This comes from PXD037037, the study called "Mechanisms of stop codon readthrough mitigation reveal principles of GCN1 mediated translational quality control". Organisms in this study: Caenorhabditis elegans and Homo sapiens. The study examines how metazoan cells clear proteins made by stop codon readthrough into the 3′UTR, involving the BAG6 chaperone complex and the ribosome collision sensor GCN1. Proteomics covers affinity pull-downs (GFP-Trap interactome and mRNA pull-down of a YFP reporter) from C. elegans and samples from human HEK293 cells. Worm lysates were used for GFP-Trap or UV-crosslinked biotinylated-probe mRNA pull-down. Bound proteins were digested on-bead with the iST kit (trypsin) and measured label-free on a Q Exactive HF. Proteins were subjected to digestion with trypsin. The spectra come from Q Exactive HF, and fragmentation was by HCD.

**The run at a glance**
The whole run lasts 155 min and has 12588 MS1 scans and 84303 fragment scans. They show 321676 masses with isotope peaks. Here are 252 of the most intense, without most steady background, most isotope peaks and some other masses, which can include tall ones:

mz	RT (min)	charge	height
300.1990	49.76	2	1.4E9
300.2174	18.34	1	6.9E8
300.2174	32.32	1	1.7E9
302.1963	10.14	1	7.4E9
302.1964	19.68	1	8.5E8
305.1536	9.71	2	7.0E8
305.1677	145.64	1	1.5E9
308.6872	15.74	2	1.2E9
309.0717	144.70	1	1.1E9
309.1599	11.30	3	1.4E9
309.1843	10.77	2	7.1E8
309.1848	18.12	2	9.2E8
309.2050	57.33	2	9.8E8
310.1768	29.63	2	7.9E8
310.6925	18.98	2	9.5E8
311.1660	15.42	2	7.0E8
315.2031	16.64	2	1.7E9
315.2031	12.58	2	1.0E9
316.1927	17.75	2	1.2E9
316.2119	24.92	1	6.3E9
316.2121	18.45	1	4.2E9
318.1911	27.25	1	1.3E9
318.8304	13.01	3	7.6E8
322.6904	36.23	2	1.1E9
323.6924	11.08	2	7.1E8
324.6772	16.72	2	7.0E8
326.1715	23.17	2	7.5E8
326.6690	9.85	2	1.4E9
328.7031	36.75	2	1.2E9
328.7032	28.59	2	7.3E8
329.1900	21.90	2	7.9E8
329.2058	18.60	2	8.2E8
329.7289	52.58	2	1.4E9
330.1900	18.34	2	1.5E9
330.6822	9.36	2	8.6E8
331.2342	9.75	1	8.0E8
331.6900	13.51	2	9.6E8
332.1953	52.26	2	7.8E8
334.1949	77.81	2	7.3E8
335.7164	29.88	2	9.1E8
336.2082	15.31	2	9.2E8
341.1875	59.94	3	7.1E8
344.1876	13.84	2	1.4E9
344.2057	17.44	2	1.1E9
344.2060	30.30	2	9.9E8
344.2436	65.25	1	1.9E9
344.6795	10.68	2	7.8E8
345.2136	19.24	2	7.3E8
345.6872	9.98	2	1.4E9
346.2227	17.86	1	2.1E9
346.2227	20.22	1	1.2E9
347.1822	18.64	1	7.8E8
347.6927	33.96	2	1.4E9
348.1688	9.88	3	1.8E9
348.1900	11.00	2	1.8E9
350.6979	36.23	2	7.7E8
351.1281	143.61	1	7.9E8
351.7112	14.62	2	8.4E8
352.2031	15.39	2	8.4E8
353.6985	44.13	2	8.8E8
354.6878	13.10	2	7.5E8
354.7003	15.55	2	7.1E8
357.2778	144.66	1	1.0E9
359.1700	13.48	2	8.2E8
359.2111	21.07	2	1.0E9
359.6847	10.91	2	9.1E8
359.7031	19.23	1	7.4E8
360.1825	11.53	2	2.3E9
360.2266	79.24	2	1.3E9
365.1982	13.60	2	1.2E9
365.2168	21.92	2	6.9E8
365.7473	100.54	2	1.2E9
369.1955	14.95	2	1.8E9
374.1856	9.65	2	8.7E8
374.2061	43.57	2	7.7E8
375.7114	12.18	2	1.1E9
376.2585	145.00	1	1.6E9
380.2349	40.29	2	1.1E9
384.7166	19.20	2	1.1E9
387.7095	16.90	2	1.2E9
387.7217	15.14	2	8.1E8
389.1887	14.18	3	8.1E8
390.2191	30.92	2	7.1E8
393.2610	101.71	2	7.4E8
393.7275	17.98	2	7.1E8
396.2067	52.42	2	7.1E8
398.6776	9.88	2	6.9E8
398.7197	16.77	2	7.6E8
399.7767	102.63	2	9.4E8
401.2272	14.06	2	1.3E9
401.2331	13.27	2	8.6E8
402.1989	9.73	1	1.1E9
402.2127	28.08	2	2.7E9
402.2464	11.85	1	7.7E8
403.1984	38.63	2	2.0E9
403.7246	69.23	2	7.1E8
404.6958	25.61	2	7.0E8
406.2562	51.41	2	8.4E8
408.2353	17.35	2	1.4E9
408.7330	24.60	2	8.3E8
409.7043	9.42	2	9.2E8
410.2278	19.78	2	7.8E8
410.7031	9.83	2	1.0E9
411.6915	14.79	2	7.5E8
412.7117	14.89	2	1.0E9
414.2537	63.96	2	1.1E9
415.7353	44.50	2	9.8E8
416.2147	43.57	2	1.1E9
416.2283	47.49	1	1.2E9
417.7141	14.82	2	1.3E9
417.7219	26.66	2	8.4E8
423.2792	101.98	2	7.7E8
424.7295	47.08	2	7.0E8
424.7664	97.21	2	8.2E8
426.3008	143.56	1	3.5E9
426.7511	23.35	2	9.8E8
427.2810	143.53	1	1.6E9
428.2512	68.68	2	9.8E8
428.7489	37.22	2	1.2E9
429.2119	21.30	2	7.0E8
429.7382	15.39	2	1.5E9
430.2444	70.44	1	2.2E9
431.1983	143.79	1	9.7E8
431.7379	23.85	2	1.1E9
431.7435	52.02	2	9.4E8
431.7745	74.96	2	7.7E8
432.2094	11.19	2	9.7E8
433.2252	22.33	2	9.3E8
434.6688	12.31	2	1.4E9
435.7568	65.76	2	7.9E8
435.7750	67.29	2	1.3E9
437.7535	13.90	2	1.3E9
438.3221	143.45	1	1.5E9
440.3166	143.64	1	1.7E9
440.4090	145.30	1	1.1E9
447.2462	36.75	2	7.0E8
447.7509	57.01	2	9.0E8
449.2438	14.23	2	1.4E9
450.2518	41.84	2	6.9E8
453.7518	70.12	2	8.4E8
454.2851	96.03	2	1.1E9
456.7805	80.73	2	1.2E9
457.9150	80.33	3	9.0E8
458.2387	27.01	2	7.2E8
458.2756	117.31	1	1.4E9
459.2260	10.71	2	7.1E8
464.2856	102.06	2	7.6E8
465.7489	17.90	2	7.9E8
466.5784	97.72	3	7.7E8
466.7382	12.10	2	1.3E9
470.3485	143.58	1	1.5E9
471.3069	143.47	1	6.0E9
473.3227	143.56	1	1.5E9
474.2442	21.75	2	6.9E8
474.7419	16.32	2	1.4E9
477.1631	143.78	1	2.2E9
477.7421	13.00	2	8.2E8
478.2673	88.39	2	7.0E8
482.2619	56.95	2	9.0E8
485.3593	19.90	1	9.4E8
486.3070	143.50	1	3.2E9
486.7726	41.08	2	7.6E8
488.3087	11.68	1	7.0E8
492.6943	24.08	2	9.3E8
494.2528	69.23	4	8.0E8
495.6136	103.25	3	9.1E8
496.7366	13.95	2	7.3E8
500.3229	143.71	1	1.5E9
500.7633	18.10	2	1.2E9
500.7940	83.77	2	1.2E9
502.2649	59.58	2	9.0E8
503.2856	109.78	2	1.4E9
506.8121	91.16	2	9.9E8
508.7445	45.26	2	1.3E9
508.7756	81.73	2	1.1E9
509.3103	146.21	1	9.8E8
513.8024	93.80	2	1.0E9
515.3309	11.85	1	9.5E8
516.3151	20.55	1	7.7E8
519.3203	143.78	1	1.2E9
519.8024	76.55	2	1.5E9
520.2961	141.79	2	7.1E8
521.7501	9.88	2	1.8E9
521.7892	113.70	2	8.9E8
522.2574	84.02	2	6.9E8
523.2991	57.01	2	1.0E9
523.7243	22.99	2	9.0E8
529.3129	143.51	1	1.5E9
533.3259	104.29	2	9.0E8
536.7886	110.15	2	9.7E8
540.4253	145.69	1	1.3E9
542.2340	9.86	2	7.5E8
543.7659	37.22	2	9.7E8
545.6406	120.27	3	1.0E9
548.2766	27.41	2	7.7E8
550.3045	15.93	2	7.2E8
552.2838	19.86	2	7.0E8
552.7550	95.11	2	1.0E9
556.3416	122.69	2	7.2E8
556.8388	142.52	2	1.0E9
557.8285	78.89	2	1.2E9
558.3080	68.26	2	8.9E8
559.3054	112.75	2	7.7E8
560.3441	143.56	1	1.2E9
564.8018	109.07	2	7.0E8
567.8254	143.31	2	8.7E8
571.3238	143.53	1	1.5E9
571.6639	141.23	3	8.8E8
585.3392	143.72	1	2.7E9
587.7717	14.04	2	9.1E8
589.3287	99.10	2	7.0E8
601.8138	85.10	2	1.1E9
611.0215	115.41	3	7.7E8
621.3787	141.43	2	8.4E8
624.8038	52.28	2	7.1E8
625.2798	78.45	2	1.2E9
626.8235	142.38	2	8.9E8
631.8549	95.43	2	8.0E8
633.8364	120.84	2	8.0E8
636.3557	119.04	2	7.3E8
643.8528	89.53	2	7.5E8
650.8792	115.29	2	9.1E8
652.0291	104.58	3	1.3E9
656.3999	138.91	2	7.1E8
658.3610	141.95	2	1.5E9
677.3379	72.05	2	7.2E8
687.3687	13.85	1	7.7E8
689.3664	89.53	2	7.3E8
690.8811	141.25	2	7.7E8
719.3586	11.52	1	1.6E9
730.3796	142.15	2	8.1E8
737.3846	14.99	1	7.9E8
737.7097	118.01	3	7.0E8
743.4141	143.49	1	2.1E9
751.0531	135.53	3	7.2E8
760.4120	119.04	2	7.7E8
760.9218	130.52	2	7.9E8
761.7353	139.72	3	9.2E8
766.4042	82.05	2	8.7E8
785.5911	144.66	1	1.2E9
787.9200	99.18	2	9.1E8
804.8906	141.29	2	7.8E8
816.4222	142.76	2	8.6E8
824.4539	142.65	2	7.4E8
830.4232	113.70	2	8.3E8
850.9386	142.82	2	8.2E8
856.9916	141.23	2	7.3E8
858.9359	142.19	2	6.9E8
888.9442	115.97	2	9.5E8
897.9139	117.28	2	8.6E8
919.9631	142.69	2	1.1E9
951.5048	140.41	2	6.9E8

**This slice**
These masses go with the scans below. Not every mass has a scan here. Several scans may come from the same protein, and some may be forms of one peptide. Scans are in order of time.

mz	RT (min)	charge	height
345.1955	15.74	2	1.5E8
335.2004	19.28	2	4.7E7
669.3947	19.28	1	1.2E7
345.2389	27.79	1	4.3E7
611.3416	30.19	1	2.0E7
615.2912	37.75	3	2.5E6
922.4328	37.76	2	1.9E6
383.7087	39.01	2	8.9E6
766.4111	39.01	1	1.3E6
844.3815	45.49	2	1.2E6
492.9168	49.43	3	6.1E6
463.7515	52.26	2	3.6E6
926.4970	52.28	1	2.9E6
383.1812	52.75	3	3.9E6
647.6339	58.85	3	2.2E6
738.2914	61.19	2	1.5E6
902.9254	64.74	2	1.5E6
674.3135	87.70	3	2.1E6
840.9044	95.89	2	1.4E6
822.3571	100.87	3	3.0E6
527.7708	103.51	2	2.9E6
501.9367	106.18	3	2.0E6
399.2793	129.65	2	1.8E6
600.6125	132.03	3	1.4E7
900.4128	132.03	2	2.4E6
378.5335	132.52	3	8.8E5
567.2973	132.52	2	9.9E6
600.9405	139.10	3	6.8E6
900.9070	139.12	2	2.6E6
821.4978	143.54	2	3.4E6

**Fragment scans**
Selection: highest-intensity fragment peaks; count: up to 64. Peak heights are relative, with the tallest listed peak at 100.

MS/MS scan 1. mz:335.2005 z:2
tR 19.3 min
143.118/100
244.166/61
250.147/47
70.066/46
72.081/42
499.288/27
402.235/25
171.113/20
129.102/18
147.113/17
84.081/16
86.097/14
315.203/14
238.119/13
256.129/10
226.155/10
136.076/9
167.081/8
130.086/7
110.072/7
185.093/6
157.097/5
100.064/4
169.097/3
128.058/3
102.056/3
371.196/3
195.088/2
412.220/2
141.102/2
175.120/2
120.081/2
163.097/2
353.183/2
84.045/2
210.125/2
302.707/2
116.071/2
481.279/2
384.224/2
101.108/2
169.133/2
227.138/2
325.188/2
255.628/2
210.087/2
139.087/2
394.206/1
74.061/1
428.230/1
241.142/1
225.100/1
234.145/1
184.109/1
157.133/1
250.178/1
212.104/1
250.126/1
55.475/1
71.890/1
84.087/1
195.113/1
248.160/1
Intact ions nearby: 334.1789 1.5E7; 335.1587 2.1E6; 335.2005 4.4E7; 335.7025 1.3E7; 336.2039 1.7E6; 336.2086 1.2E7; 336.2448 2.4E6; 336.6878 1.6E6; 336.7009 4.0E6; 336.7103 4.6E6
ID: AVPSAPK
Probability correct: 90%
Other possibilities: none close
Source protein: Activin_recp domain-containing protein (CELE_Y4C6B.7, Q7YZG3)
Interpreted peaks:
| m/z | ion |
|---|---|
| 147.113 | y1 |
| 244.166 | y2 |
| 315.203 | y3 |
| 402.235 | y4 |
| 499.288 | y5 |
| 250.147 | y5^2 |
| 171.113 | b2 |
| 129.102 | y1-18 |
| 130.086 | y1-17 |
| 226.155 | y2-18 |
| 227.138 | y2-17 |
| 384.224 | y4-18 |
| 481.279 | y5-18 |
| 241.142 | y5-18^2 |
| 143.118 | a2 |
| 141.102 | internal-AP-28 |
| 157.097 | internal-PS-28 |
| 167.081 | internal-PS-18 |
| 169.097 | internal-AP |
| 185.093 | internal-PS |
| 238.119 | internal-PSA-18 |
| 256.129 | internal-PSA |
| 353.183 | internal-PSAP |
| 70.066 | imm P |
| 72.081 | imm V |
| 84.081 | imm K-17 |
| 101.108 | imm K |

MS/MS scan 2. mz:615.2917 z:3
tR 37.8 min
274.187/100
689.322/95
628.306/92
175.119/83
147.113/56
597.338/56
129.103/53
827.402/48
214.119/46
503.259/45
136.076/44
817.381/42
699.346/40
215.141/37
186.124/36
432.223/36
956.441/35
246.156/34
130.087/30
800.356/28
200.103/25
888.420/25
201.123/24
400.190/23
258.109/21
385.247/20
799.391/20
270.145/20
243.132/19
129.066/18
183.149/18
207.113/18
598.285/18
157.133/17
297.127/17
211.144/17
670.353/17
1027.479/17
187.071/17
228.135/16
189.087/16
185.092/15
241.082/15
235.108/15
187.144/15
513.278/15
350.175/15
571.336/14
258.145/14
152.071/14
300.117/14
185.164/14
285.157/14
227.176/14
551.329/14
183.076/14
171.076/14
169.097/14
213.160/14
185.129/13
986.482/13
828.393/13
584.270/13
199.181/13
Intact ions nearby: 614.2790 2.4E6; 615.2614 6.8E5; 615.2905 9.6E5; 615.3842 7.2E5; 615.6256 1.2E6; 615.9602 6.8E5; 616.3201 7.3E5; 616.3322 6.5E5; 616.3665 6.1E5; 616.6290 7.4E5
ID: RNELDAQEAQGEAGEAR
Probability correct: 99%
Other possibilities: none close
Source protein: Nulp1-pending protein (CELE_K07A12.1, P90919)
Interpreted peaks:
| m/z | ion |
|---|---|
| 175.119 | y1 |
| 246.156 | y2 |
| 432.223 | y4 |
| 503.259 | y5 |
| 689.322 | y7 |
| 817.381 | y8 |
| 888.420 | y9 |
| 513.278 | b4 |
| 628.306 | b5 |
| 699.346 | b6 |
| 350.175 | b6^2 |
| 827.402 | b7 |
| 956.441 | b8 |
| 1027.479 | b9 |
| 800.356 | y8-17 |
| 258.109 | internal-GEA |

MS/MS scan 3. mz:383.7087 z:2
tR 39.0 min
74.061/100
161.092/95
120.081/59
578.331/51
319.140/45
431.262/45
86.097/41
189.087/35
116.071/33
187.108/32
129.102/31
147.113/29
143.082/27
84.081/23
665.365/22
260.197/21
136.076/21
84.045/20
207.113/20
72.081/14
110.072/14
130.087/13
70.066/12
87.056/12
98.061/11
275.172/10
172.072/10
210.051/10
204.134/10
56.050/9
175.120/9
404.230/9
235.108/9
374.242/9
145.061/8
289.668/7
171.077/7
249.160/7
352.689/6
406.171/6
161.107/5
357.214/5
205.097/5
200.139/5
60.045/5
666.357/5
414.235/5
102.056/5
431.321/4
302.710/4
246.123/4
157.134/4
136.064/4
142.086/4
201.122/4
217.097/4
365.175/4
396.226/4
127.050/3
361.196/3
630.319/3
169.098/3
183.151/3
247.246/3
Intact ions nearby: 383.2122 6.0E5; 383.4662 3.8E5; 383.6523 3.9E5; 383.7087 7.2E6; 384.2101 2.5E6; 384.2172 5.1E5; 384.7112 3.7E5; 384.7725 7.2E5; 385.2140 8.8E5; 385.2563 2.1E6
ID: TSFGNLK
Probability correct: 99%
Other possibilities: none close
Source protein: NADH dehydrogenase [ubiquinone] flavoprotein 1, mitochondrial (nuo-1, Q17880)
Interpreted peaks:
| m/z | ion |
|---|---|
| 147.113 | y1 |
| 260.197 | y2 |
| 374.242 | y3 |
| 431.262 | y4 |
| 578.331 | y5 |
| 289.668 | y5^2 |
| 665.365 | y6 |
| 189.087 | b2 |
| 129.102 | y1-18 |
| 130.087 | y1-17 |
| 357.214 | y3-17 |
| 414.235 | y4-17 |
| 171.077 | b2-18 |
| 74.061 | a1 |
| 161.092 | a2 |
| 172.072 | internal-GN |
| 205.097 | internal-FG |
| 207.113 | internal-SF-28 |
| 217.097 | internal-SF-18 |
| 235.108 | internal-SF |
| 319.140 | internal-FGN |
| 406.171 | internal-SFGN |
| 60.045 | imm S |
| 84.081 | imm K-17 |
| 86.097 | imm L/I |
| 87.056 | imm N |
| 120.081 | imm F |

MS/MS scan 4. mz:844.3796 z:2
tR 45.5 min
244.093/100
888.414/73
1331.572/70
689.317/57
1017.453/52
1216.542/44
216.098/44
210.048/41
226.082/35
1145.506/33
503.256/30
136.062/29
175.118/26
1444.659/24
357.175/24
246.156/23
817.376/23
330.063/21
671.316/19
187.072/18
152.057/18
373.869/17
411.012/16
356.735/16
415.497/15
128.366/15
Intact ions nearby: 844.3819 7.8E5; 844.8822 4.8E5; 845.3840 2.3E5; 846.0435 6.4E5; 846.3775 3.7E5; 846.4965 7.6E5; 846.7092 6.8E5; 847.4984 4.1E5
Relative to scan 2, this peptide measures about 156.11 Da lighter. The peaks in common include scan 2's y1, y2, y5, y7, y8 and y9. Shifted by that mass: scan 2's b4 to 357.175 (b3 here).
ID: NELDAQEAQGEAGEAR
Probability correct: 99%
Other possibilities: none close
Source protein: Nulp1-pending protein (CELE_K07A12.1, P90919)
Interpreted peaks:
| m/z | ion |
|---|---|
| 175.118 | y1 |
| 246.156 | y2 |
| 503.256 | y5 |
| 689.317 | y7 |
| 817.376 | y8 |
| 888.414 | y9 |
| 1017.453 | y10 |
| 1145.506 | y11 |
| 1216.542 | y12 |
| 1331.572 | y13 |
| 1444.659 | y14 |
| 244.093 | b2 |
| 357.175 | b3 |
| 226.082 | b2-18 |
| 216.098 | a2 |
| 187.072 | internal-DA |

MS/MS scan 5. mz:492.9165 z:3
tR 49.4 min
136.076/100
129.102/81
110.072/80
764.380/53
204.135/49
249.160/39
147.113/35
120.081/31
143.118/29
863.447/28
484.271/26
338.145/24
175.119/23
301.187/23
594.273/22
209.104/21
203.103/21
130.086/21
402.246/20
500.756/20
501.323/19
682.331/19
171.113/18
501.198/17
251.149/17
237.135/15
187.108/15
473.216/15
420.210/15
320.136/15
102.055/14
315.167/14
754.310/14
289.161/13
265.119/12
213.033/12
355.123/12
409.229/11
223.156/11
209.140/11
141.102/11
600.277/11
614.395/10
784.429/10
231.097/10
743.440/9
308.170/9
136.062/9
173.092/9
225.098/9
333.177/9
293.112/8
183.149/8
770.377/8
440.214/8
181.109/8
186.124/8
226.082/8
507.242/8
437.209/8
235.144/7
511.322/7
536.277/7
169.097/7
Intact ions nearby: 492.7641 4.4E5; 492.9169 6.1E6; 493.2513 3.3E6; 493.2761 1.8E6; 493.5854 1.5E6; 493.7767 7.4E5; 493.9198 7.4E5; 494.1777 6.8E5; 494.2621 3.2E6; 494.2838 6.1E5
ID: IYEAHVGISSSEGK
Probability correct: 99%
Other possibilities: none close
Source protein: 1,4-alpha-glucan branching enzyme (CELE_T04A8.7, Q22137)
Interpreted peaks:
| m/z | ion |
|---|---|
| 147.113 | y1 |
| 204.135 | y2 |
| 333.177 | y3 |
| 420.210 | y4 |
| 507.242 | y5 |
| 594.273 | y6 |
| 764.380 | y8 |
| 863.447 | y9 |
| 500.756 | y10^2 |
| 536.277 | y11^2 |
| 682.331 | y13^2 |
| 770.377 | b7 |
| 129.102 | y1-18 |
| 130.086 | y1-17 |
| 186.124 | y2-18 |
| 187.108 | y2-17 |
| 315.167 | y3-18 |
| 249.160 | a2 |
| 143.118 | internal-GI-28 |
| 171.113 | internal-GI |
| 181.109 | internal-AH-28 |
| 209.104 | internal-AH |
| 209.140 | internal-HV-28 |
| 237.135 | internal-HV |
| 265.119 | internal-YE-28 |
| 293.112 | internal-YE |
| 308.170 | internal-AHV |
| 320.136 | internal-EAH-18 |
| 338.145 | internal-EAH |
| 102.055 | imm E |
| 110.072 | imm H |
| 136.076 | imm Y |

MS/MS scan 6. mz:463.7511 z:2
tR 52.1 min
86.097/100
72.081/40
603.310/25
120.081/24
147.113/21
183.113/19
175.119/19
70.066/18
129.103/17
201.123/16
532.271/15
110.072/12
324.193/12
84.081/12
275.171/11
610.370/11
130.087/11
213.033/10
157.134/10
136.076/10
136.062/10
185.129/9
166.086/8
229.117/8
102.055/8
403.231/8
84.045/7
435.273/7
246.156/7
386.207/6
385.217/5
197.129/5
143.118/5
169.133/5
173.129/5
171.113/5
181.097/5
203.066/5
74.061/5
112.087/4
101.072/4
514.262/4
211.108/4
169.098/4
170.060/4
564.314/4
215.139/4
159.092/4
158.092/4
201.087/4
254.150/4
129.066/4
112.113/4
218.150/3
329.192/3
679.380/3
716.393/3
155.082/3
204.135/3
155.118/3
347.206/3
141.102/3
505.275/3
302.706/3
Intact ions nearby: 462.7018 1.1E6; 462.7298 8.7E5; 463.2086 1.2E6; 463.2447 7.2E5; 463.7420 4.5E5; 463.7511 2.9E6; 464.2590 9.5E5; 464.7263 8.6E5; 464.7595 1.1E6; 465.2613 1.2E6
ID: [Gln->pyro-Glu]-QVLAEQGAK
Probability correct: 99%
Other possibilities: none close
Source protein: NADH dehydrogenase [ubiquinone] flavoprotein 1, mitochondrial (nuo-1, Q17880)
Interpreted peaks:
| m/z | ion |
|---|---|
| 147.113 | y1 |
| 218.150 | y2 |
| 275.171 | y3 |
| 403.231 | y4 |
| 532.271 | y5 |
| 603.310 | y6 |
| 716.393 | y7 |
| 211.108 | b2 |
| 324.193 | b3 |
| 129.103 | y1-18 |
| 130.087 | y1-17 |
| 201.123 | y2-17 |
| 385.217 | y4-18 |
| 386.207 | y4-17 |
| 514.262 | y5-18 |
| 84.045 | a1 |
| 183.113 | a2 |
| 129.066 | internal-GA |
| 157.134 | internal-LA-28 |
| 185.129 | internal-LA |
| 201.087 | internal-AE |
| 72.081 | imm V |
| 84.081 | imm K-17 |
| 86.097 | imm L/I |
| 101.072 | imm Q |
| 102.055 | imm E |

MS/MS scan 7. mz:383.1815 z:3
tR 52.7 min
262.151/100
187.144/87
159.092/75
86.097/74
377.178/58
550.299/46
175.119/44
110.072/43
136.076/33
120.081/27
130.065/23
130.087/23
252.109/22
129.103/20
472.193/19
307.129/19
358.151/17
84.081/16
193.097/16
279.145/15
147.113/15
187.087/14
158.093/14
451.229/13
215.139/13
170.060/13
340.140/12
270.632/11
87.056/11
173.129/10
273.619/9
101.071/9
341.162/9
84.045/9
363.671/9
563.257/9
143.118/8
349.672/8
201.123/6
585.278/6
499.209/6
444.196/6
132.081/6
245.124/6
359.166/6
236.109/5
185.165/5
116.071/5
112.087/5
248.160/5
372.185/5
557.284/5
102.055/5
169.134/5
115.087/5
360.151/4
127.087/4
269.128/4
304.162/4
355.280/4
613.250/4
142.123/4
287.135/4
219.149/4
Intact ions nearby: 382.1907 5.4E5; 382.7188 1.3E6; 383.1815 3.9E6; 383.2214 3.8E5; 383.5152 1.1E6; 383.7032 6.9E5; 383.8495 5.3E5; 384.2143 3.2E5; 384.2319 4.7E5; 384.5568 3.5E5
ID: GYHNLWDSR
Probability correct: 99%
Other possibilities: none close
Source protein: 1,4-alpha-glucan branching enzyme (CELE_T04A8.7, Q22137)
Interpreted peaks:
| m/z | ion |
|---|---|
| 175.119 | y1 |
| 262.151 | y2 |
| 377.178 | y3 |
| 563.257 | y4 |
| 358.151 | b3 |
| 472.193 | b4 |
| 585.278 | b5 |
| 158.093 | y1-17 |
| 245.124 | y2-17 |
| 359.166 | y3-18 |
| 360.151 | y3-17 |
| 273.619 | y4-17^2 |
| 340.140 | b3-18 |
| 193.097 | a2 |
| 444.196 | a4 |
| 557.284 | a5 |
| 252.109 | internal-HN |
| 86.097 | imm L/I |
| 87.056 | imm N |
| 110.072 | imm H |
| 112.087 | imm R-17 |
| 136.076 | imm Y |
| 159.092 | imm W |

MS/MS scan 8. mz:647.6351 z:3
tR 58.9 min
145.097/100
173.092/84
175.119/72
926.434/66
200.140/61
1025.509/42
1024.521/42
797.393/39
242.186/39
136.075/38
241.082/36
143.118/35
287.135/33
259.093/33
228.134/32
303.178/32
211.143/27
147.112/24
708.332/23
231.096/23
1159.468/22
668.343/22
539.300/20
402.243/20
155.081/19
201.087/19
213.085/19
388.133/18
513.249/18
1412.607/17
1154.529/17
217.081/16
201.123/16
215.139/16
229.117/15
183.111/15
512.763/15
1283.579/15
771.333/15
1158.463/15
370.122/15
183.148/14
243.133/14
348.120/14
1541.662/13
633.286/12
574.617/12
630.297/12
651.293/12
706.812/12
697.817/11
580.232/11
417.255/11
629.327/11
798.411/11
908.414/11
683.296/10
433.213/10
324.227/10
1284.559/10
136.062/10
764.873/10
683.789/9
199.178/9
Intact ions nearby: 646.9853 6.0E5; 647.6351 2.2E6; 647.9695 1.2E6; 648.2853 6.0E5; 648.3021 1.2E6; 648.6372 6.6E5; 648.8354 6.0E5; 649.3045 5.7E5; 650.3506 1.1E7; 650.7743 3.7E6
ID: TANLEEEEVEEEHVQR
Probability correct: 99%
Other possibilities: none close
Source protein: Nulp1-pending protein (CELE_K07A12.1, P90919)
Interpreted peaks:
| m/z | ion |
|---|---|
| 175.119 | y1 |
| 303.178 | y2 |
| 402.243 | y3 |
| 539.300 | y4 |
| 668.343 | y5 |
| 797.393 | y6 |
| 926.434 | y7 |
| 1025.509 | y8 |
| 513.249 | y8^2 |
| 1154.529 | y9 |
| 1283.579 | y10 |
| 1412.607 | y11 |
| 706.812 | y11^2 |
| 1541.662 | y12 |
| 771.333 | y12^2 |
| 173.092 | b2 |
| 287.135 | b3 |
| 908.414 | y7-18 |
| 633.286 | y10-18^2 |
| 697.817 | y11-18^2 |
| 155.081 | b2-18 |
| 145.097 | a2 |
| 200.140 | internal-NL-28 |
| 201.123 | internal-EV-28 |
| 215.139 | internal-LE-28 |
| 228.134 | internal-NL |
| 229.117 | internal-EV |
| 231.096 | internal-EE-28 |
| 241.082 | internal-EE-18 |
| 243.133 | internal-LE |
| 259.093 | internal-EE |
| 370.122 | internal-EEE-18 |
| 388.133 | internal-EEE |

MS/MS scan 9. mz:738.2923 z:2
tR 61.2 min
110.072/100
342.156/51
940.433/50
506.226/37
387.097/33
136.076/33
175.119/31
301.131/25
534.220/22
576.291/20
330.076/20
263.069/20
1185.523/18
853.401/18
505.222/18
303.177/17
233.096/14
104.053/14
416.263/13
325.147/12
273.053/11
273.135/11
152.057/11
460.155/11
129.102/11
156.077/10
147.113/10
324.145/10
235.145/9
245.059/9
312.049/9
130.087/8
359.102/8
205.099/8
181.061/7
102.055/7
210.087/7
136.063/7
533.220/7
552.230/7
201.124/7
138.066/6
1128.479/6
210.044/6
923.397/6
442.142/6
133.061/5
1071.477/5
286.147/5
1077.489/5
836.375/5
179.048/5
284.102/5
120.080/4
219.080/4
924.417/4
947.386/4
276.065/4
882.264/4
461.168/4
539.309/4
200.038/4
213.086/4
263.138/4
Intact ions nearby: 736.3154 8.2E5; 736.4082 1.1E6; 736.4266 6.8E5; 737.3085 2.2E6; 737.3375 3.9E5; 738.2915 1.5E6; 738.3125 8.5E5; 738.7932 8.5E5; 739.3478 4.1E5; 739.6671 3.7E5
ID: EC[Carbamidomethyl]GGMSNYC[Carbamidomethyl]IQR via the M+1 peak
Probability correct: 90%
Other possibilities: none close
Source protein: Activin_recp domain-containing protein (CELE_Y4C6B.7, Q7YZG3)
Interpreted peaks:
| m/z | ion |
|---|---|
| 175.119 | y1 |
| 303.177 | y2 |
| 416.263 | y3 |
| 576.291 | y4 |
| 853.401 | y6 |
| 940.433 | y7 |
| 1071.477 | y8 |
| 1128.479 | y9 |
| 1185.523 | y10 |
| 286.147 | y2-17 |
| 836.375 | y6-17 |
| 923.397 | y7-17 |
| 882.264 | b8-17 |
| 102.055 | a1 |
| 104.053 | imm M |
| 136.076 | imm Y |

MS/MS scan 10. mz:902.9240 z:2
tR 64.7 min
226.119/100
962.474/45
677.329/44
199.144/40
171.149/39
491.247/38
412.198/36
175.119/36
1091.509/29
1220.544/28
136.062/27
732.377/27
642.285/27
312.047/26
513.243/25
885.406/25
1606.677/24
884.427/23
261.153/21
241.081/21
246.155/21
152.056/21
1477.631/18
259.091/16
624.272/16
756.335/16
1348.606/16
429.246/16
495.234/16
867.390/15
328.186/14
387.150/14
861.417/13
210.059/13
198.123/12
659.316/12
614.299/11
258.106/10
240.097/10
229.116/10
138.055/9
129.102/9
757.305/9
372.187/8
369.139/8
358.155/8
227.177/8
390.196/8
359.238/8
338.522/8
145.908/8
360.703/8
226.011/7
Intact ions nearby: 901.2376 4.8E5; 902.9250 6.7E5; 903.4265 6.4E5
ID: VVEEQEETENQMLAR
Probability correct: 99%
Other possibilities: none close
Source protein: Nulp1-pending protein (CELE_K07A12.1, P90919)
Interpreted peaks:
| m/z | ion |
|---|---|
| 175.119 | y1 |
| 246.155 | y2 |
| 359.238 | y3 |
| 732.377 | y6 |
| 861.417 | y7 |
| 962.474 | y8 |
| 1091.509 | y9 |
| 1220.544 | y10 |
| 1348.606 | y11 |
| 1477.631 | y12 |
| 1606.677 | y13 |
| 199.144 | b2 |
| 328.186 | b3 |
| 171.149 | a2 |
| 369.139 | internal-EEQ-18 |
| 387.150 | internal-EEQ |

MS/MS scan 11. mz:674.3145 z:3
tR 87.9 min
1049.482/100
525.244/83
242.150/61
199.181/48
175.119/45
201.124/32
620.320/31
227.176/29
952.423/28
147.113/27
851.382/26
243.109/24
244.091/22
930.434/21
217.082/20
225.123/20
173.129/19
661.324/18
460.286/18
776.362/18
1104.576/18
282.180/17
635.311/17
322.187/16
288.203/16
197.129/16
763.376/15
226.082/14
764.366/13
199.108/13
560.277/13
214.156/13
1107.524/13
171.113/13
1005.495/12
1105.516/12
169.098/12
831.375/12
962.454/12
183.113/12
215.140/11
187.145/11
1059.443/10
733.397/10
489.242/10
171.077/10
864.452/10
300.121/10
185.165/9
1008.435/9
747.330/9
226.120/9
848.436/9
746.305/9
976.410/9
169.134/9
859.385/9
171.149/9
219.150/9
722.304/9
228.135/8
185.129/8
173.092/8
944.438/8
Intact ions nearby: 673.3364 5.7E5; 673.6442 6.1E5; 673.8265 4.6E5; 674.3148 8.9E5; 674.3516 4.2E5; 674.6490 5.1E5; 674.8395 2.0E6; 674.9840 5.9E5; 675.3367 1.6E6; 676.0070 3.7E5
ID: TDEDREIAENDLC[Carbamidomethyl]TAIR
Probability correct: 99%
Other possibilities: none close
Source protein: Nulp1-pending protein (CELE_K07A12.1, P90919)
Interpreted peaks:
| m/z | ion |
|---|---|
| 175.119 | y1 |
| 288.203 | y2 |
| 460.286 | y4 |
| 620.320 | y5 |
| 733.397 | y6 |
| 848.436 | y7 |
| 962.454 | y8 |
| 217.082 | b2 |
| 746.305 | b6 |
| 859.385 | b7 |
| 930.434 | b8 |
| 1059.443 | b9 |
| 300.121 | b5-18^2 |

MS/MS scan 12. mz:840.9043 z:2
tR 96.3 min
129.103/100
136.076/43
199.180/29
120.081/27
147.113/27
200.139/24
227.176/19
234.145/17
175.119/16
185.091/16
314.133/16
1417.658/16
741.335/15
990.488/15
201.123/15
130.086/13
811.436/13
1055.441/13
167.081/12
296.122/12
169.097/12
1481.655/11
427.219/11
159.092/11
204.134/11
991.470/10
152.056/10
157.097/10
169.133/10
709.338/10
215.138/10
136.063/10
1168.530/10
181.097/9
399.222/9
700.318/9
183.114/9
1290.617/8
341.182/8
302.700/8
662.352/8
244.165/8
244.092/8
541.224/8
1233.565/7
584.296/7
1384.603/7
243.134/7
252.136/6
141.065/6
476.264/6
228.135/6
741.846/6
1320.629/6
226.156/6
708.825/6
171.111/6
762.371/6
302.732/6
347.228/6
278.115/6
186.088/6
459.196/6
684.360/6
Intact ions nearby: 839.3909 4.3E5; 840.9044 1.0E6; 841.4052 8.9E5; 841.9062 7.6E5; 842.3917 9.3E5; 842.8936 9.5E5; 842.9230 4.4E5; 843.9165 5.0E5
ID: AKPSEIDM[Oxidation]MWELSK
Probability correct: 50%
Other possibilities: AKPSEIDMM[Oxidation]WELSK, probability 45%
Source protein: NADH dehydrogenase [ubiquinone] flavoprotein 1, mitochondrial (nuo-1, Q17880)
Interpreted peaks for the leading candidate:
| m/z | ion |
|---|---|
| 147.113 | y1 |
| 234.145 | y2 |
| 347.228 | y3 |
| 476.264 | y4 |
| 662.352 | y5 |
| 1055.441 | y8 |
| 1168.530 | y9 |
| 1384.603 | y11 |
| 1481.655 | y12 |
| 741.335 | y12^2 |
| 200.139 | b2 |
| 129.103 | y1-18 |
| 130.086 | y1-17 |
| 1417.658 | y12-64 |
| 709.338 | y12-64^2 |
| 183.114 | b2-17 |
| 296.122 | internal-PSE-18 |
| 314.133 | internal-PSE |
| 427.219 | internal-PSEI |
| 159.092 | imm W |

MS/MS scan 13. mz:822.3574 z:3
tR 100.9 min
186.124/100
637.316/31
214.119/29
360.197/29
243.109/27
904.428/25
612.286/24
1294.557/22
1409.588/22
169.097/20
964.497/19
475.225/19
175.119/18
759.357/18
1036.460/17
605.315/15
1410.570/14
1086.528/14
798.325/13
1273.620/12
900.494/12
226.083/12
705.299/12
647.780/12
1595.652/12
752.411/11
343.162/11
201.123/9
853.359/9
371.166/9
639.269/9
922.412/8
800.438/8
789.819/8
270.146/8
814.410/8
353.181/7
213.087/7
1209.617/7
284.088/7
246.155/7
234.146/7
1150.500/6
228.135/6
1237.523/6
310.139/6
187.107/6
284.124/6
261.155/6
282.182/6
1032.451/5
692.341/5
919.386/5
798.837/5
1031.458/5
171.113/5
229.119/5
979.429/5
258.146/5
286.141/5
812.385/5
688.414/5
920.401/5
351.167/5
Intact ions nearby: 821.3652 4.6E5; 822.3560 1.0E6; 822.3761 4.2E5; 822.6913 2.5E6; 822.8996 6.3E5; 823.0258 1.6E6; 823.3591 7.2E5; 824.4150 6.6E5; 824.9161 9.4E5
ID: NVEDGLNQWDGSNGGYFHDNAR
Probability correct: 99%
Other possibilities: none close
Source protein: 1,4-alpha-glucan branching enzyme (CELE_T04A8.7, Q22137)
Interpreted peaks:
| m/z | ion |
|---|---|
| 175.119 | y1 |
| 246.155 | y2 |
| 360.197 | y3 |
| 475.225 | y4 |
| 612.286 | y5 |
| 759.357 | y6 |
| 922.412 | y7 |
| 979.429 | y8 |
| 1036.460 | y9 |
| 1150.500 | y10 |
| 1237.523 | y11 |
| 1294.557 | y12 |
| 647.780 | y12^2 |
| 1409.588 | y13 |
| 705.299 | y13^2 |
| 1595.652 | y14 |
| 798.325 | y14^2 |
| 919.386 | y16^2 |
| 214.119 | b2 |
| 343.162 | b3 |
| 639.269 | y12-17^2 |
| 789.819 | y14-17^2 |
| 853.359 | b8-17 |
| 186.124 | a2 |
| 171.113 | internal-GL |
| 201.123 | internal-VE-28 |
| 228.135 | internal-LN |
| 229.119 | internal-VE |
| 243.109 | internal-NQ |
| 286.141 | internal-DGL |

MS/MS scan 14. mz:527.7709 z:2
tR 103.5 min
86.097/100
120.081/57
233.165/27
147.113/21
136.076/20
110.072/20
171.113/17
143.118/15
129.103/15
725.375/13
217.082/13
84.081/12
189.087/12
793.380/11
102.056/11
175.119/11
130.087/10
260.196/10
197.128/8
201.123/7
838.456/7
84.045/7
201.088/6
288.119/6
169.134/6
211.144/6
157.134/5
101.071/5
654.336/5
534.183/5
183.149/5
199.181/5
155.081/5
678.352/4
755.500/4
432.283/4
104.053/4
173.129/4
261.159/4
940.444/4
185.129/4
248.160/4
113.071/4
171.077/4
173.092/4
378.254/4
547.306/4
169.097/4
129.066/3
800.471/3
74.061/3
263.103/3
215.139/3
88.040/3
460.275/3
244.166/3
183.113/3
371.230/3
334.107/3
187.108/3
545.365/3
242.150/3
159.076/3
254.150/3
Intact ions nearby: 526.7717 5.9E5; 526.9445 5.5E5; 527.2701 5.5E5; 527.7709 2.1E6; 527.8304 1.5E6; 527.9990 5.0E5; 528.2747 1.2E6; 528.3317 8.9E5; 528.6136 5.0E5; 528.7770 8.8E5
ID: LFDMSAEIK via the M+1 peak
Probability correct: 99%
Other possibilities: none close
Source protein: Nulp1-pending protein (CELE_K07A12.1, P90919)
Interpreted peaks:
| m/z | ion |
|---|---|
| 147.113 | y1 |
| 260.196 | y2 |
| 460.275 | y4 |
| 547.306 | y5 |
| 678.352 | y6 |
| 793.380 | y7 |
| 940.444 | y8 |
| 261.159 | b2 |
| 129.103 | y1-18 |
| 130.087 | y1-17 |
| 371.230 | y3-18 |
| 233.165 | a2 |
| 159.076 | internal-SA |
| 173.092 | internal-AE-28 |
| 201.088 | internal-AE |
| 263.103 | internal-FD |
| 288.119 | internal-SAE |
| 334.107 | internal-DMS |
| 84.045 | imm E-18 |
| 84.081 | imm K-17 |
| 86.097 | imm L/I |
| 88.040 | imm D |
| 102.056 | imm E |
| 104.053 | imm M |
| 120.081 | imm F |

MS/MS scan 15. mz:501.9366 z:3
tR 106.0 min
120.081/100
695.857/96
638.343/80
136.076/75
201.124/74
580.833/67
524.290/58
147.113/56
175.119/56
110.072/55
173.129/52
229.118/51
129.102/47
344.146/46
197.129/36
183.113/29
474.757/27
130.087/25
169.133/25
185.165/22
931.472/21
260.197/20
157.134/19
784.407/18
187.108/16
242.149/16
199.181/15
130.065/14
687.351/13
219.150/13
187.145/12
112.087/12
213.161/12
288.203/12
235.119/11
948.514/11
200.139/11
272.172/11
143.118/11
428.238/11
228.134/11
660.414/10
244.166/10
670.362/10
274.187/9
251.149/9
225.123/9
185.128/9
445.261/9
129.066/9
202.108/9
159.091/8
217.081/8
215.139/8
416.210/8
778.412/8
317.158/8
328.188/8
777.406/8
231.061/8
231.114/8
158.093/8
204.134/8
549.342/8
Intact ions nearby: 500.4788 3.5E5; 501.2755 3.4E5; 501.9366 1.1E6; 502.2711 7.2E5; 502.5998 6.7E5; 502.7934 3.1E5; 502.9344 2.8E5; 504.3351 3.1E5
ID: IDDIVFNLENRR
Probability correct: 99%
Other possibilities: none close
Source protein: 1,4-alpha-glucan branching enzyme (CELE_T04A8.7, Q22137)
Interpreted peaks:
| m/z | ion |
|---|---|
| 175.119 | y1 |
| 445.261 | y3 |
| 948.514 | y7 |
| 474.757 | y7^2 |
| 524.290 | y8^2 |
| 580.833 | y9^2 |
| 638.343 | y10^2 |
| 695.857 | y11^2 |
| 229.118 | b2 |
| 344.146 | b3 |
| 158.093 | y1-17 |
| 428.238 | y3-17 |
| 670.362 | y5-17 |
| 784.407 | y6-17 |
| 931.472 | y7-17 |
| 687.351 | y11-17^2 |
| 201.124 | a2 |
| 185.165 | internal-IV-28 |
| 200.139 | internal-NL-28 |
| 213.161 | internal-IV |
| 228.134 | internal-NL |
| 231.061 | internal-DD |
| 328.188 | internal-DIV |
| 112.087 | imm R-17 |
| 120.081 | imm F |

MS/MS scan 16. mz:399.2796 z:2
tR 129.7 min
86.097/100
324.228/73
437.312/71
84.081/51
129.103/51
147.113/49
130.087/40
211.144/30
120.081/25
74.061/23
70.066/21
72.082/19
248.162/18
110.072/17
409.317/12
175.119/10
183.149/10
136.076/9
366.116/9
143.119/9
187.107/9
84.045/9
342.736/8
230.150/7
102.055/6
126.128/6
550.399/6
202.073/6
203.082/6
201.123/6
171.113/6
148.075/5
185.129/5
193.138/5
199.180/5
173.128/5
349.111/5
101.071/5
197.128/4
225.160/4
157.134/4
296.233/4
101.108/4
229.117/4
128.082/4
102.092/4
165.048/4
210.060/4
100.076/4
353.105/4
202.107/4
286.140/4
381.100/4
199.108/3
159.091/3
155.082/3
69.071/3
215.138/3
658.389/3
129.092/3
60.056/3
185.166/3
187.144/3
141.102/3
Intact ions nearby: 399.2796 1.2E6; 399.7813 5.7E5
ID: unidentified

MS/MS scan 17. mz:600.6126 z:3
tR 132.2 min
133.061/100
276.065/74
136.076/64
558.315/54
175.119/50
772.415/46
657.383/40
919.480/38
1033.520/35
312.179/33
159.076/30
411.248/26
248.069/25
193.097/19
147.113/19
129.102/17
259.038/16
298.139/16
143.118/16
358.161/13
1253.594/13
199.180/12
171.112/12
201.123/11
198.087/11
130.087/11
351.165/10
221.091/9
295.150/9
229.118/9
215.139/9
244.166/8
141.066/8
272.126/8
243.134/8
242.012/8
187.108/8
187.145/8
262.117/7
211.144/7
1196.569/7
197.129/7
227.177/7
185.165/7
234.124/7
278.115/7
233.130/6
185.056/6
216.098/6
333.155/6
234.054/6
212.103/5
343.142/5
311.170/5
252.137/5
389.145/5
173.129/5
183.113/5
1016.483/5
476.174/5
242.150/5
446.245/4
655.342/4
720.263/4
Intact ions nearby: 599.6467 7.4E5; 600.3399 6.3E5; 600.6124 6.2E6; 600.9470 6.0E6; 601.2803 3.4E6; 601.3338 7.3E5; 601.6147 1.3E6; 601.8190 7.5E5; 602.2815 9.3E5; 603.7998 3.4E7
ID: DC[Carbamidomethyl]LGTGYNFDVFVHR
Probability correct: 99%
Other possibilities: none close
Source protein: NADH dehydrogenase [ubiquinone] flavoprotein 1, mitochondrial (nuo-1, Q17880)
Interpreted peaks:
| m/z | ion |
|---|---|
| 175.119 | y1 |
| 312.179 | y2 |
| 411.248 | y3 |
| 558.315 | y4 |
| 657.383 | y5 |
| 772.415 | y6 |
| 919.480 | y7 |
| 1033.520 | y8 |
| 1196.569 | y9 |
| 1253.594 | y10 |
| 276.065 | b2 |
| 389.145 | b3 |
| 295.150 | y2-17 |
| 1016.483 | y8-17 |
| 248.069 | a2 |
| 141.066 | internal-GT-18 |
| 143.118 | internal-LG-28 |
| 159.076 | internal-GT |
| 171.112 | internal-LG |
| 193.097 | internal-GY-28 |
| 198.087 | internal-GTG-18 |
| 216.098 | internal-GTG |
| 221.091 | internal-GY |
| 234.124 | internal-NF-28 |
| 262.117 | internal-NF |
| 278.115 | internal-YN |
| 136.076 | imm Y |

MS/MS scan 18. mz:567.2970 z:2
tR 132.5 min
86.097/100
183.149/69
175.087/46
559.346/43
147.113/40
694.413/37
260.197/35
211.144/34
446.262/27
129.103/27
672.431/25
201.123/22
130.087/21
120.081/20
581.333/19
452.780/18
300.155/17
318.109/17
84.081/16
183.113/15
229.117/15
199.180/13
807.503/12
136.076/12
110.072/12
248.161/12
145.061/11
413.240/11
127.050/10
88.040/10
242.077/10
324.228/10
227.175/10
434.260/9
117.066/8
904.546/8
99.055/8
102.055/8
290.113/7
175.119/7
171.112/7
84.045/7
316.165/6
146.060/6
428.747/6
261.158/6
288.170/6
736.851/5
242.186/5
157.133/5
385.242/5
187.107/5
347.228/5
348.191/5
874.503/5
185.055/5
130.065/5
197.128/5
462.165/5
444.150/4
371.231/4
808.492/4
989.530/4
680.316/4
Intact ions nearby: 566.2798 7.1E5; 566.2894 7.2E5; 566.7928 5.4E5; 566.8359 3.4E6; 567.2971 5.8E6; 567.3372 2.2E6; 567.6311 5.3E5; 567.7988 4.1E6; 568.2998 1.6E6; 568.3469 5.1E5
ID: GSDW[Oxidation]ILGELK
Probability correct: 90%
Other possibilities: none close
Source protein: NADH dehydrogenase [ubiquinone] flavoprotein 1, mitochondrial (nuo-1, Q17880)
Interpreted peaks:
| m/z | ion |
|---|---|
| 147.113 | y1 |
| 260.197 | y2 |
| 446.262 | y4 |
| 559.346 | y5 |
| 672.431 | y6 |
| 874.503 | y7 |
| 989.530 | y8 |
| 145.061 | b2 |
| 462.165 | b4 |
| 129.103 | y1-18 |
| 130.087 | y1-17 |
| 242.186 | y2-18 |
| 371.231 | y3-18 |
| 428.747 | y7-18^2 |
| 127.050 | b2-18 |
| 242.077 | b3-18 |
| 444.150 | b4-18 |
| 117.066 | a2 |
| 300.155 | internal-LGE |
| 413.240 | internal-ILGE |
| 84.045 | imm E-18 |
| 84.081 | imm K-17 |
| 86.097 | imm L/I |
| 88.040 | imm D |
| 102.055 | imm E |

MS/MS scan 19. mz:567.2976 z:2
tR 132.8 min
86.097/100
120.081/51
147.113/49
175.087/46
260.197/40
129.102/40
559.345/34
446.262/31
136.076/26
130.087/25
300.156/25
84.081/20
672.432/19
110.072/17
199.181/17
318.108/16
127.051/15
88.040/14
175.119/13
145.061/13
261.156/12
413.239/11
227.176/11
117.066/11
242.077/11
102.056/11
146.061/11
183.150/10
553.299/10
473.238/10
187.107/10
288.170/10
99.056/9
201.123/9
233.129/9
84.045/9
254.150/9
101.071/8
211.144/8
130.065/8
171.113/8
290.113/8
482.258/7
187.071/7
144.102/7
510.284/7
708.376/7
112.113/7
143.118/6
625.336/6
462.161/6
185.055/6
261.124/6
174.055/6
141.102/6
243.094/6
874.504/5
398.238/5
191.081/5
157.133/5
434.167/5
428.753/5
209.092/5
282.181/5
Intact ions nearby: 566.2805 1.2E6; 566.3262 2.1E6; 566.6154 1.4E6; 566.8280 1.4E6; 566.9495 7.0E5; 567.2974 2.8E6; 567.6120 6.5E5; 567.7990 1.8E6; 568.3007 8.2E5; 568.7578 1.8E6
The same precursor as scan 18 and at about the same time. The peaks in common include that scan's b2, b4, y1, y2, y4, y5, y6 and y7.
ID: GSDW[Oxidation]ILGELK
Probability correct: 90%
Other possibilities: none close
Source protein: NADH dehydrogenase [ubiquinone] flavoprotein 1, mitochondrial (nuo-1, Q17880)
Interpreted peaks:
| m/z | ion |
|---|---|
| 147.113 | y1 |
| 260.197 | y2 |
| 446.262 | y4 |
| 559.345 | y5 |
| 672.432 | y6 |
| 874.504 | y7 |
| 145.061 | b2 |
| 462.161 | b4 |
| 129.102 | y1-18 |
| 130.087 | y1-17 |
| 428.753 | y7-18^2 |
| 127.051 | b2-18 |
| 242.077 | b3-18 |
| 117.066 | a2 |
| 434.167 | a4 |
| 300.156 | internal-LGE |
| 413.239 | internal-ILGE |
| 84.045 | imm E-18 |
| 84.081 | imm K-17 |
| 86.097 | imm L/I |
| 88.040 | imm D |
| 102.056 | imm E |

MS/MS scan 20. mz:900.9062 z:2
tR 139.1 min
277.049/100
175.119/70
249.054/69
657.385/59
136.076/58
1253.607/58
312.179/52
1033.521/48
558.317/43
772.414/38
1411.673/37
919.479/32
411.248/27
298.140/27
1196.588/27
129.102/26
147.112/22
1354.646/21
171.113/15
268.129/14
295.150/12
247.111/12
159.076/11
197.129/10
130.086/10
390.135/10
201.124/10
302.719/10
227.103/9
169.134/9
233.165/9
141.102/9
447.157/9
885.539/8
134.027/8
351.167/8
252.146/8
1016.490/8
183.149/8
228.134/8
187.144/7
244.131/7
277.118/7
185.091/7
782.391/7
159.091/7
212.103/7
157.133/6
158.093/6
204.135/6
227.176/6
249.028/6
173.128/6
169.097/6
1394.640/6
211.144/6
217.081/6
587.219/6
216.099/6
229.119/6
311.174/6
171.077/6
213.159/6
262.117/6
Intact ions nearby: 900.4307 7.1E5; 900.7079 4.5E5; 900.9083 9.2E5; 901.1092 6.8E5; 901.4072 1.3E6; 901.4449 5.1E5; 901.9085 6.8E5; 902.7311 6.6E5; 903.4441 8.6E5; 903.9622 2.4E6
ID: DC[Carbamidomethyl]LGTGYNFDVFVHR via the M+1 peak
Probability correct: 90%
Other possibilities: none close
Source protein: NADH dehydrogenase [ubiquinone] flavoprotein 1, mitochondrial (nuo-1, Q17880)
Interpreted peaks:
| m/z | ion |
|---|---|
| 175.119 | y1 |
| 312.179 | y2 |
| 411.248 | y3 |
| 558.317 | y4 |
| 657.385 | y5 |
| 772.414 | y6 |
| 919.479 | y7 |
| 1033.521 | y8 |
| 1196.588 | y9 |
| 1253.607 | y10 |
| 1354.646 | y11 |
| 1411.673 | y12 |
| 158.093 | y1-17 |
| 295.150 | y2-17 |
| 1016.490 | y8-17 |
| 1394.640 | y12-17 |
| 159.076 | internal-GT |
| 171.113 | internal-LG |
| 216.099 | internal-GTG |
| 136.076 | imm Y |

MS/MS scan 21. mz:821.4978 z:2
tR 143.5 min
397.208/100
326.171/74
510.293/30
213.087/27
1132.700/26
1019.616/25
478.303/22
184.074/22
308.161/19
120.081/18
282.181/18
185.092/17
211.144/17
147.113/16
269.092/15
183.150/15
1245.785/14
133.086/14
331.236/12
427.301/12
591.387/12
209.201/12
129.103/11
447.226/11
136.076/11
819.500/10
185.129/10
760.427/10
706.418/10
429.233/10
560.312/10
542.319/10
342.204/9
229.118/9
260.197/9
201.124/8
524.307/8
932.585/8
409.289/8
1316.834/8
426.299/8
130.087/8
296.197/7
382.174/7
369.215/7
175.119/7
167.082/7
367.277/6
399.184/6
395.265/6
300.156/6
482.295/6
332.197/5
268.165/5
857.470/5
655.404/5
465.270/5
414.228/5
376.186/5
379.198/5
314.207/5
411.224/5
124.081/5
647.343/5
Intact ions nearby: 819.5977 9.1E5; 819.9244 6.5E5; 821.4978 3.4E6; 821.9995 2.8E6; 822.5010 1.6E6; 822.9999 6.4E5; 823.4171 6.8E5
ID: DPLAIISLIDIFALK
Probability correct: 99%
Other possibilities: none close
Source protein: Nulp1-pending protein (CELE_K07A12.1, P90919)
Interpreted peaks:
| m/z | ion |
|---|---|
| 147.113 | y1 |
| 260.197 | y2 |
| 331.236 | y3 |
| 478.303 | y4 |
| 591.387 | y5 |
| 706.418 | y6 |
| 819.500 | y7 |
| 932.585 | y8 |
| 1019.616 | y9 |
| 1132.700 | y10 |
| 1245.785 | y11 |
| 213.087 | b2 |
| 326.171 | b3 |
| 397.208 | b4 |
| 510.293 | b5 |
| 129.103 | y1-18 |
| 130.087 | y1-17 |
| 314.207 | y3-17 |
| 308.161 | b3-18 |
| 379.198 | b4-18 |
| 185.092 | a2 |
| 369.215 | a4 |
| 482.295 | a5 |
| 183.150 | internal-PL-28 |
| 185.129 | internal-LA |
| 201.124 | internal-IS |
| 211.144 | internal-PL |
| 229.118 | internal-ID |
| 282.181 | internal-PLA |
| 332.197 | internal-IFA |
| 342.204 | internal-LID |
| 376.186 | internal-DIF |
| 395.265 | internal-PLAI |
| 429.233 | internal-SLID |
| 447.226 | internal-DIFA |
| 120.081 | imm F |

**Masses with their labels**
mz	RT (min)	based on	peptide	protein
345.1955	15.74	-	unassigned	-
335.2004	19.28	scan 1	AVPSAPK	Activin_recp domain-containing protein (Q7YZG3)
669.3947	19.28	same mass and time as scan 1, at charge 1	AVPSAPK	Activin_recp domain-containing protein (Q7YZG3)
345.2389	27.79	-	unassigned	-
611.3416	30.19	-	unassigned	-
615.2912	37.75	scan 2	RNELDAQEAQGEAGEAR	Nulp1-pending protein (P90919)
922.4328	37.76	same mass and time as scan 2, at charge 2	RNELDAQEAQGEAGEAR	Nulp1-pending protein (P90919)
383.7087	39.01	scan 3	TSFGNLK	nuo-1
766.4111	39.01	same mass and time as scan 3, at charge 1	TSFGNLK	nuo-1
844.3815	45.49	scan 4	NELDAQEAQGEAGEAR	Nulp1-pending protein (P90919)
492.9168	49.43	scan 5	IYEAHVGISSSEGK	1,4-alpha-glucan branching enzyme (Q22137)
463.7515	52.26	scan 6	[Gln->pyro-Glu]-QVLAEQGAK	nuo-1
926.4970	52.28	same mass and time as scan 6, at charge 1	[Gln->pyro-Glu]-QVLAEQGAK	nuo-1
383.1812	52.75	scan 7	GYHNLWDSR	1,4-alpha-glucan branching enzyme (Q22137)
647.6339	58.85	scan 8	TANLEEEEVEEEHVQR	Nulp1-pending protein (P90919)
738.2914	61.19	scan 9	EC[Carbamidomethyl]GGMSNYC[Carbamidomethyl]IQR via the M+1 peak	Activin_recp domain-containing protein (Q7YZG3)
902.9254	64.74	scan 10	VVEEQEETENQMLAR	Nulp1-pending protein (P90919)
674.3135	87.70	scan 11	TDEDREIAENDLC[Carbamidomethyl]TAIR	Nulp1-pending protein (P90919)
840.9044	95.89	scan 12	AKPSEIDM[Oxidation]MWELSK (site uncertain)	nuo-1
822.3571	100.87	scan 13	NVEDGLNQWDGSNGGYFHDNAR	1,4-alpha-glucan branching enzyme (Q22137)
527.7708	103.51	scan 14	LFDMSAEIK via the M+1 peak	Nulp1-pending protein (P90919)
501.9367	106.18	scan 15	IDDIVFNLENRR	1,4-alpha-glucan branching enzyme (Q22137)
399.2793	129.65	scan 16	unassigned	-
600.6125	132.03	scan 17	DC[Carbamidomethyl]LGTGYNFDVFVHR	nuo-1
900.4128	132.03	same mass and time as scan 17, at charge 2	DC[Carbamidomethyl]LGTGYNFDVFVHR	nuo-1
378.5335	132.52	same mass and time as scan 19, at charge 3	GSDW[Oxidation]ILGELK	nuo-1
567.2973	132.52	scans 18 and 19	GSDW[Oxidation]ILGELK	nuo-1
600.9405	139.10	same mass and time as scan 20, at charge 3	DC[Carbamidomethyl]LGTGYNFDVFVHR via the M+1 peak	nuo-1
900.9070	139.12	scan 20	DC[Carbamidomethyl]LGTGYNFDVFVHR via the M+1 peak	nuo-1
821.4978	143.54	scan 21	DPLAIISLIDIFALK	Nulp1-pending protein (P90919)

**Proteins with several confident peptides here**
- Scans 1 and 9: 2 peptides of Activin_recp domain-containing protein (CELE_Y4C6B.7, Q7YZG3). These scans cover residues 39-50 and 118-124 of its 162 residues.
- Scans 2, 4, 8, 10, 11, 14 and 21: 7 peptides of Nulp1-pending protein (CELE_K07A12.1, P90919). These scans cover residues 18-33, 86-100, 131-139, 329-343, 383-399 and 602-618 of its 647 residues.
- Scans 3, 6, 12, 17, 18, 19 and 20: 5 peptides of NADH dehydrogenase [ubiquinone] flavoprotein 1, mitochondrial (nuo-1, Q17880). These scans cover residues 41-47, 83-92, 196-210, 415-428 and 467-475 of its 479 residues.
- Scans 5, 7, 13 and 15: 4 peptides of 1,4-alpha-glucan branching enzyme (CELE_T04A8.7, Q22137). These scans cover residues 180-193, 276-306 and 438-449 of its 681 residues.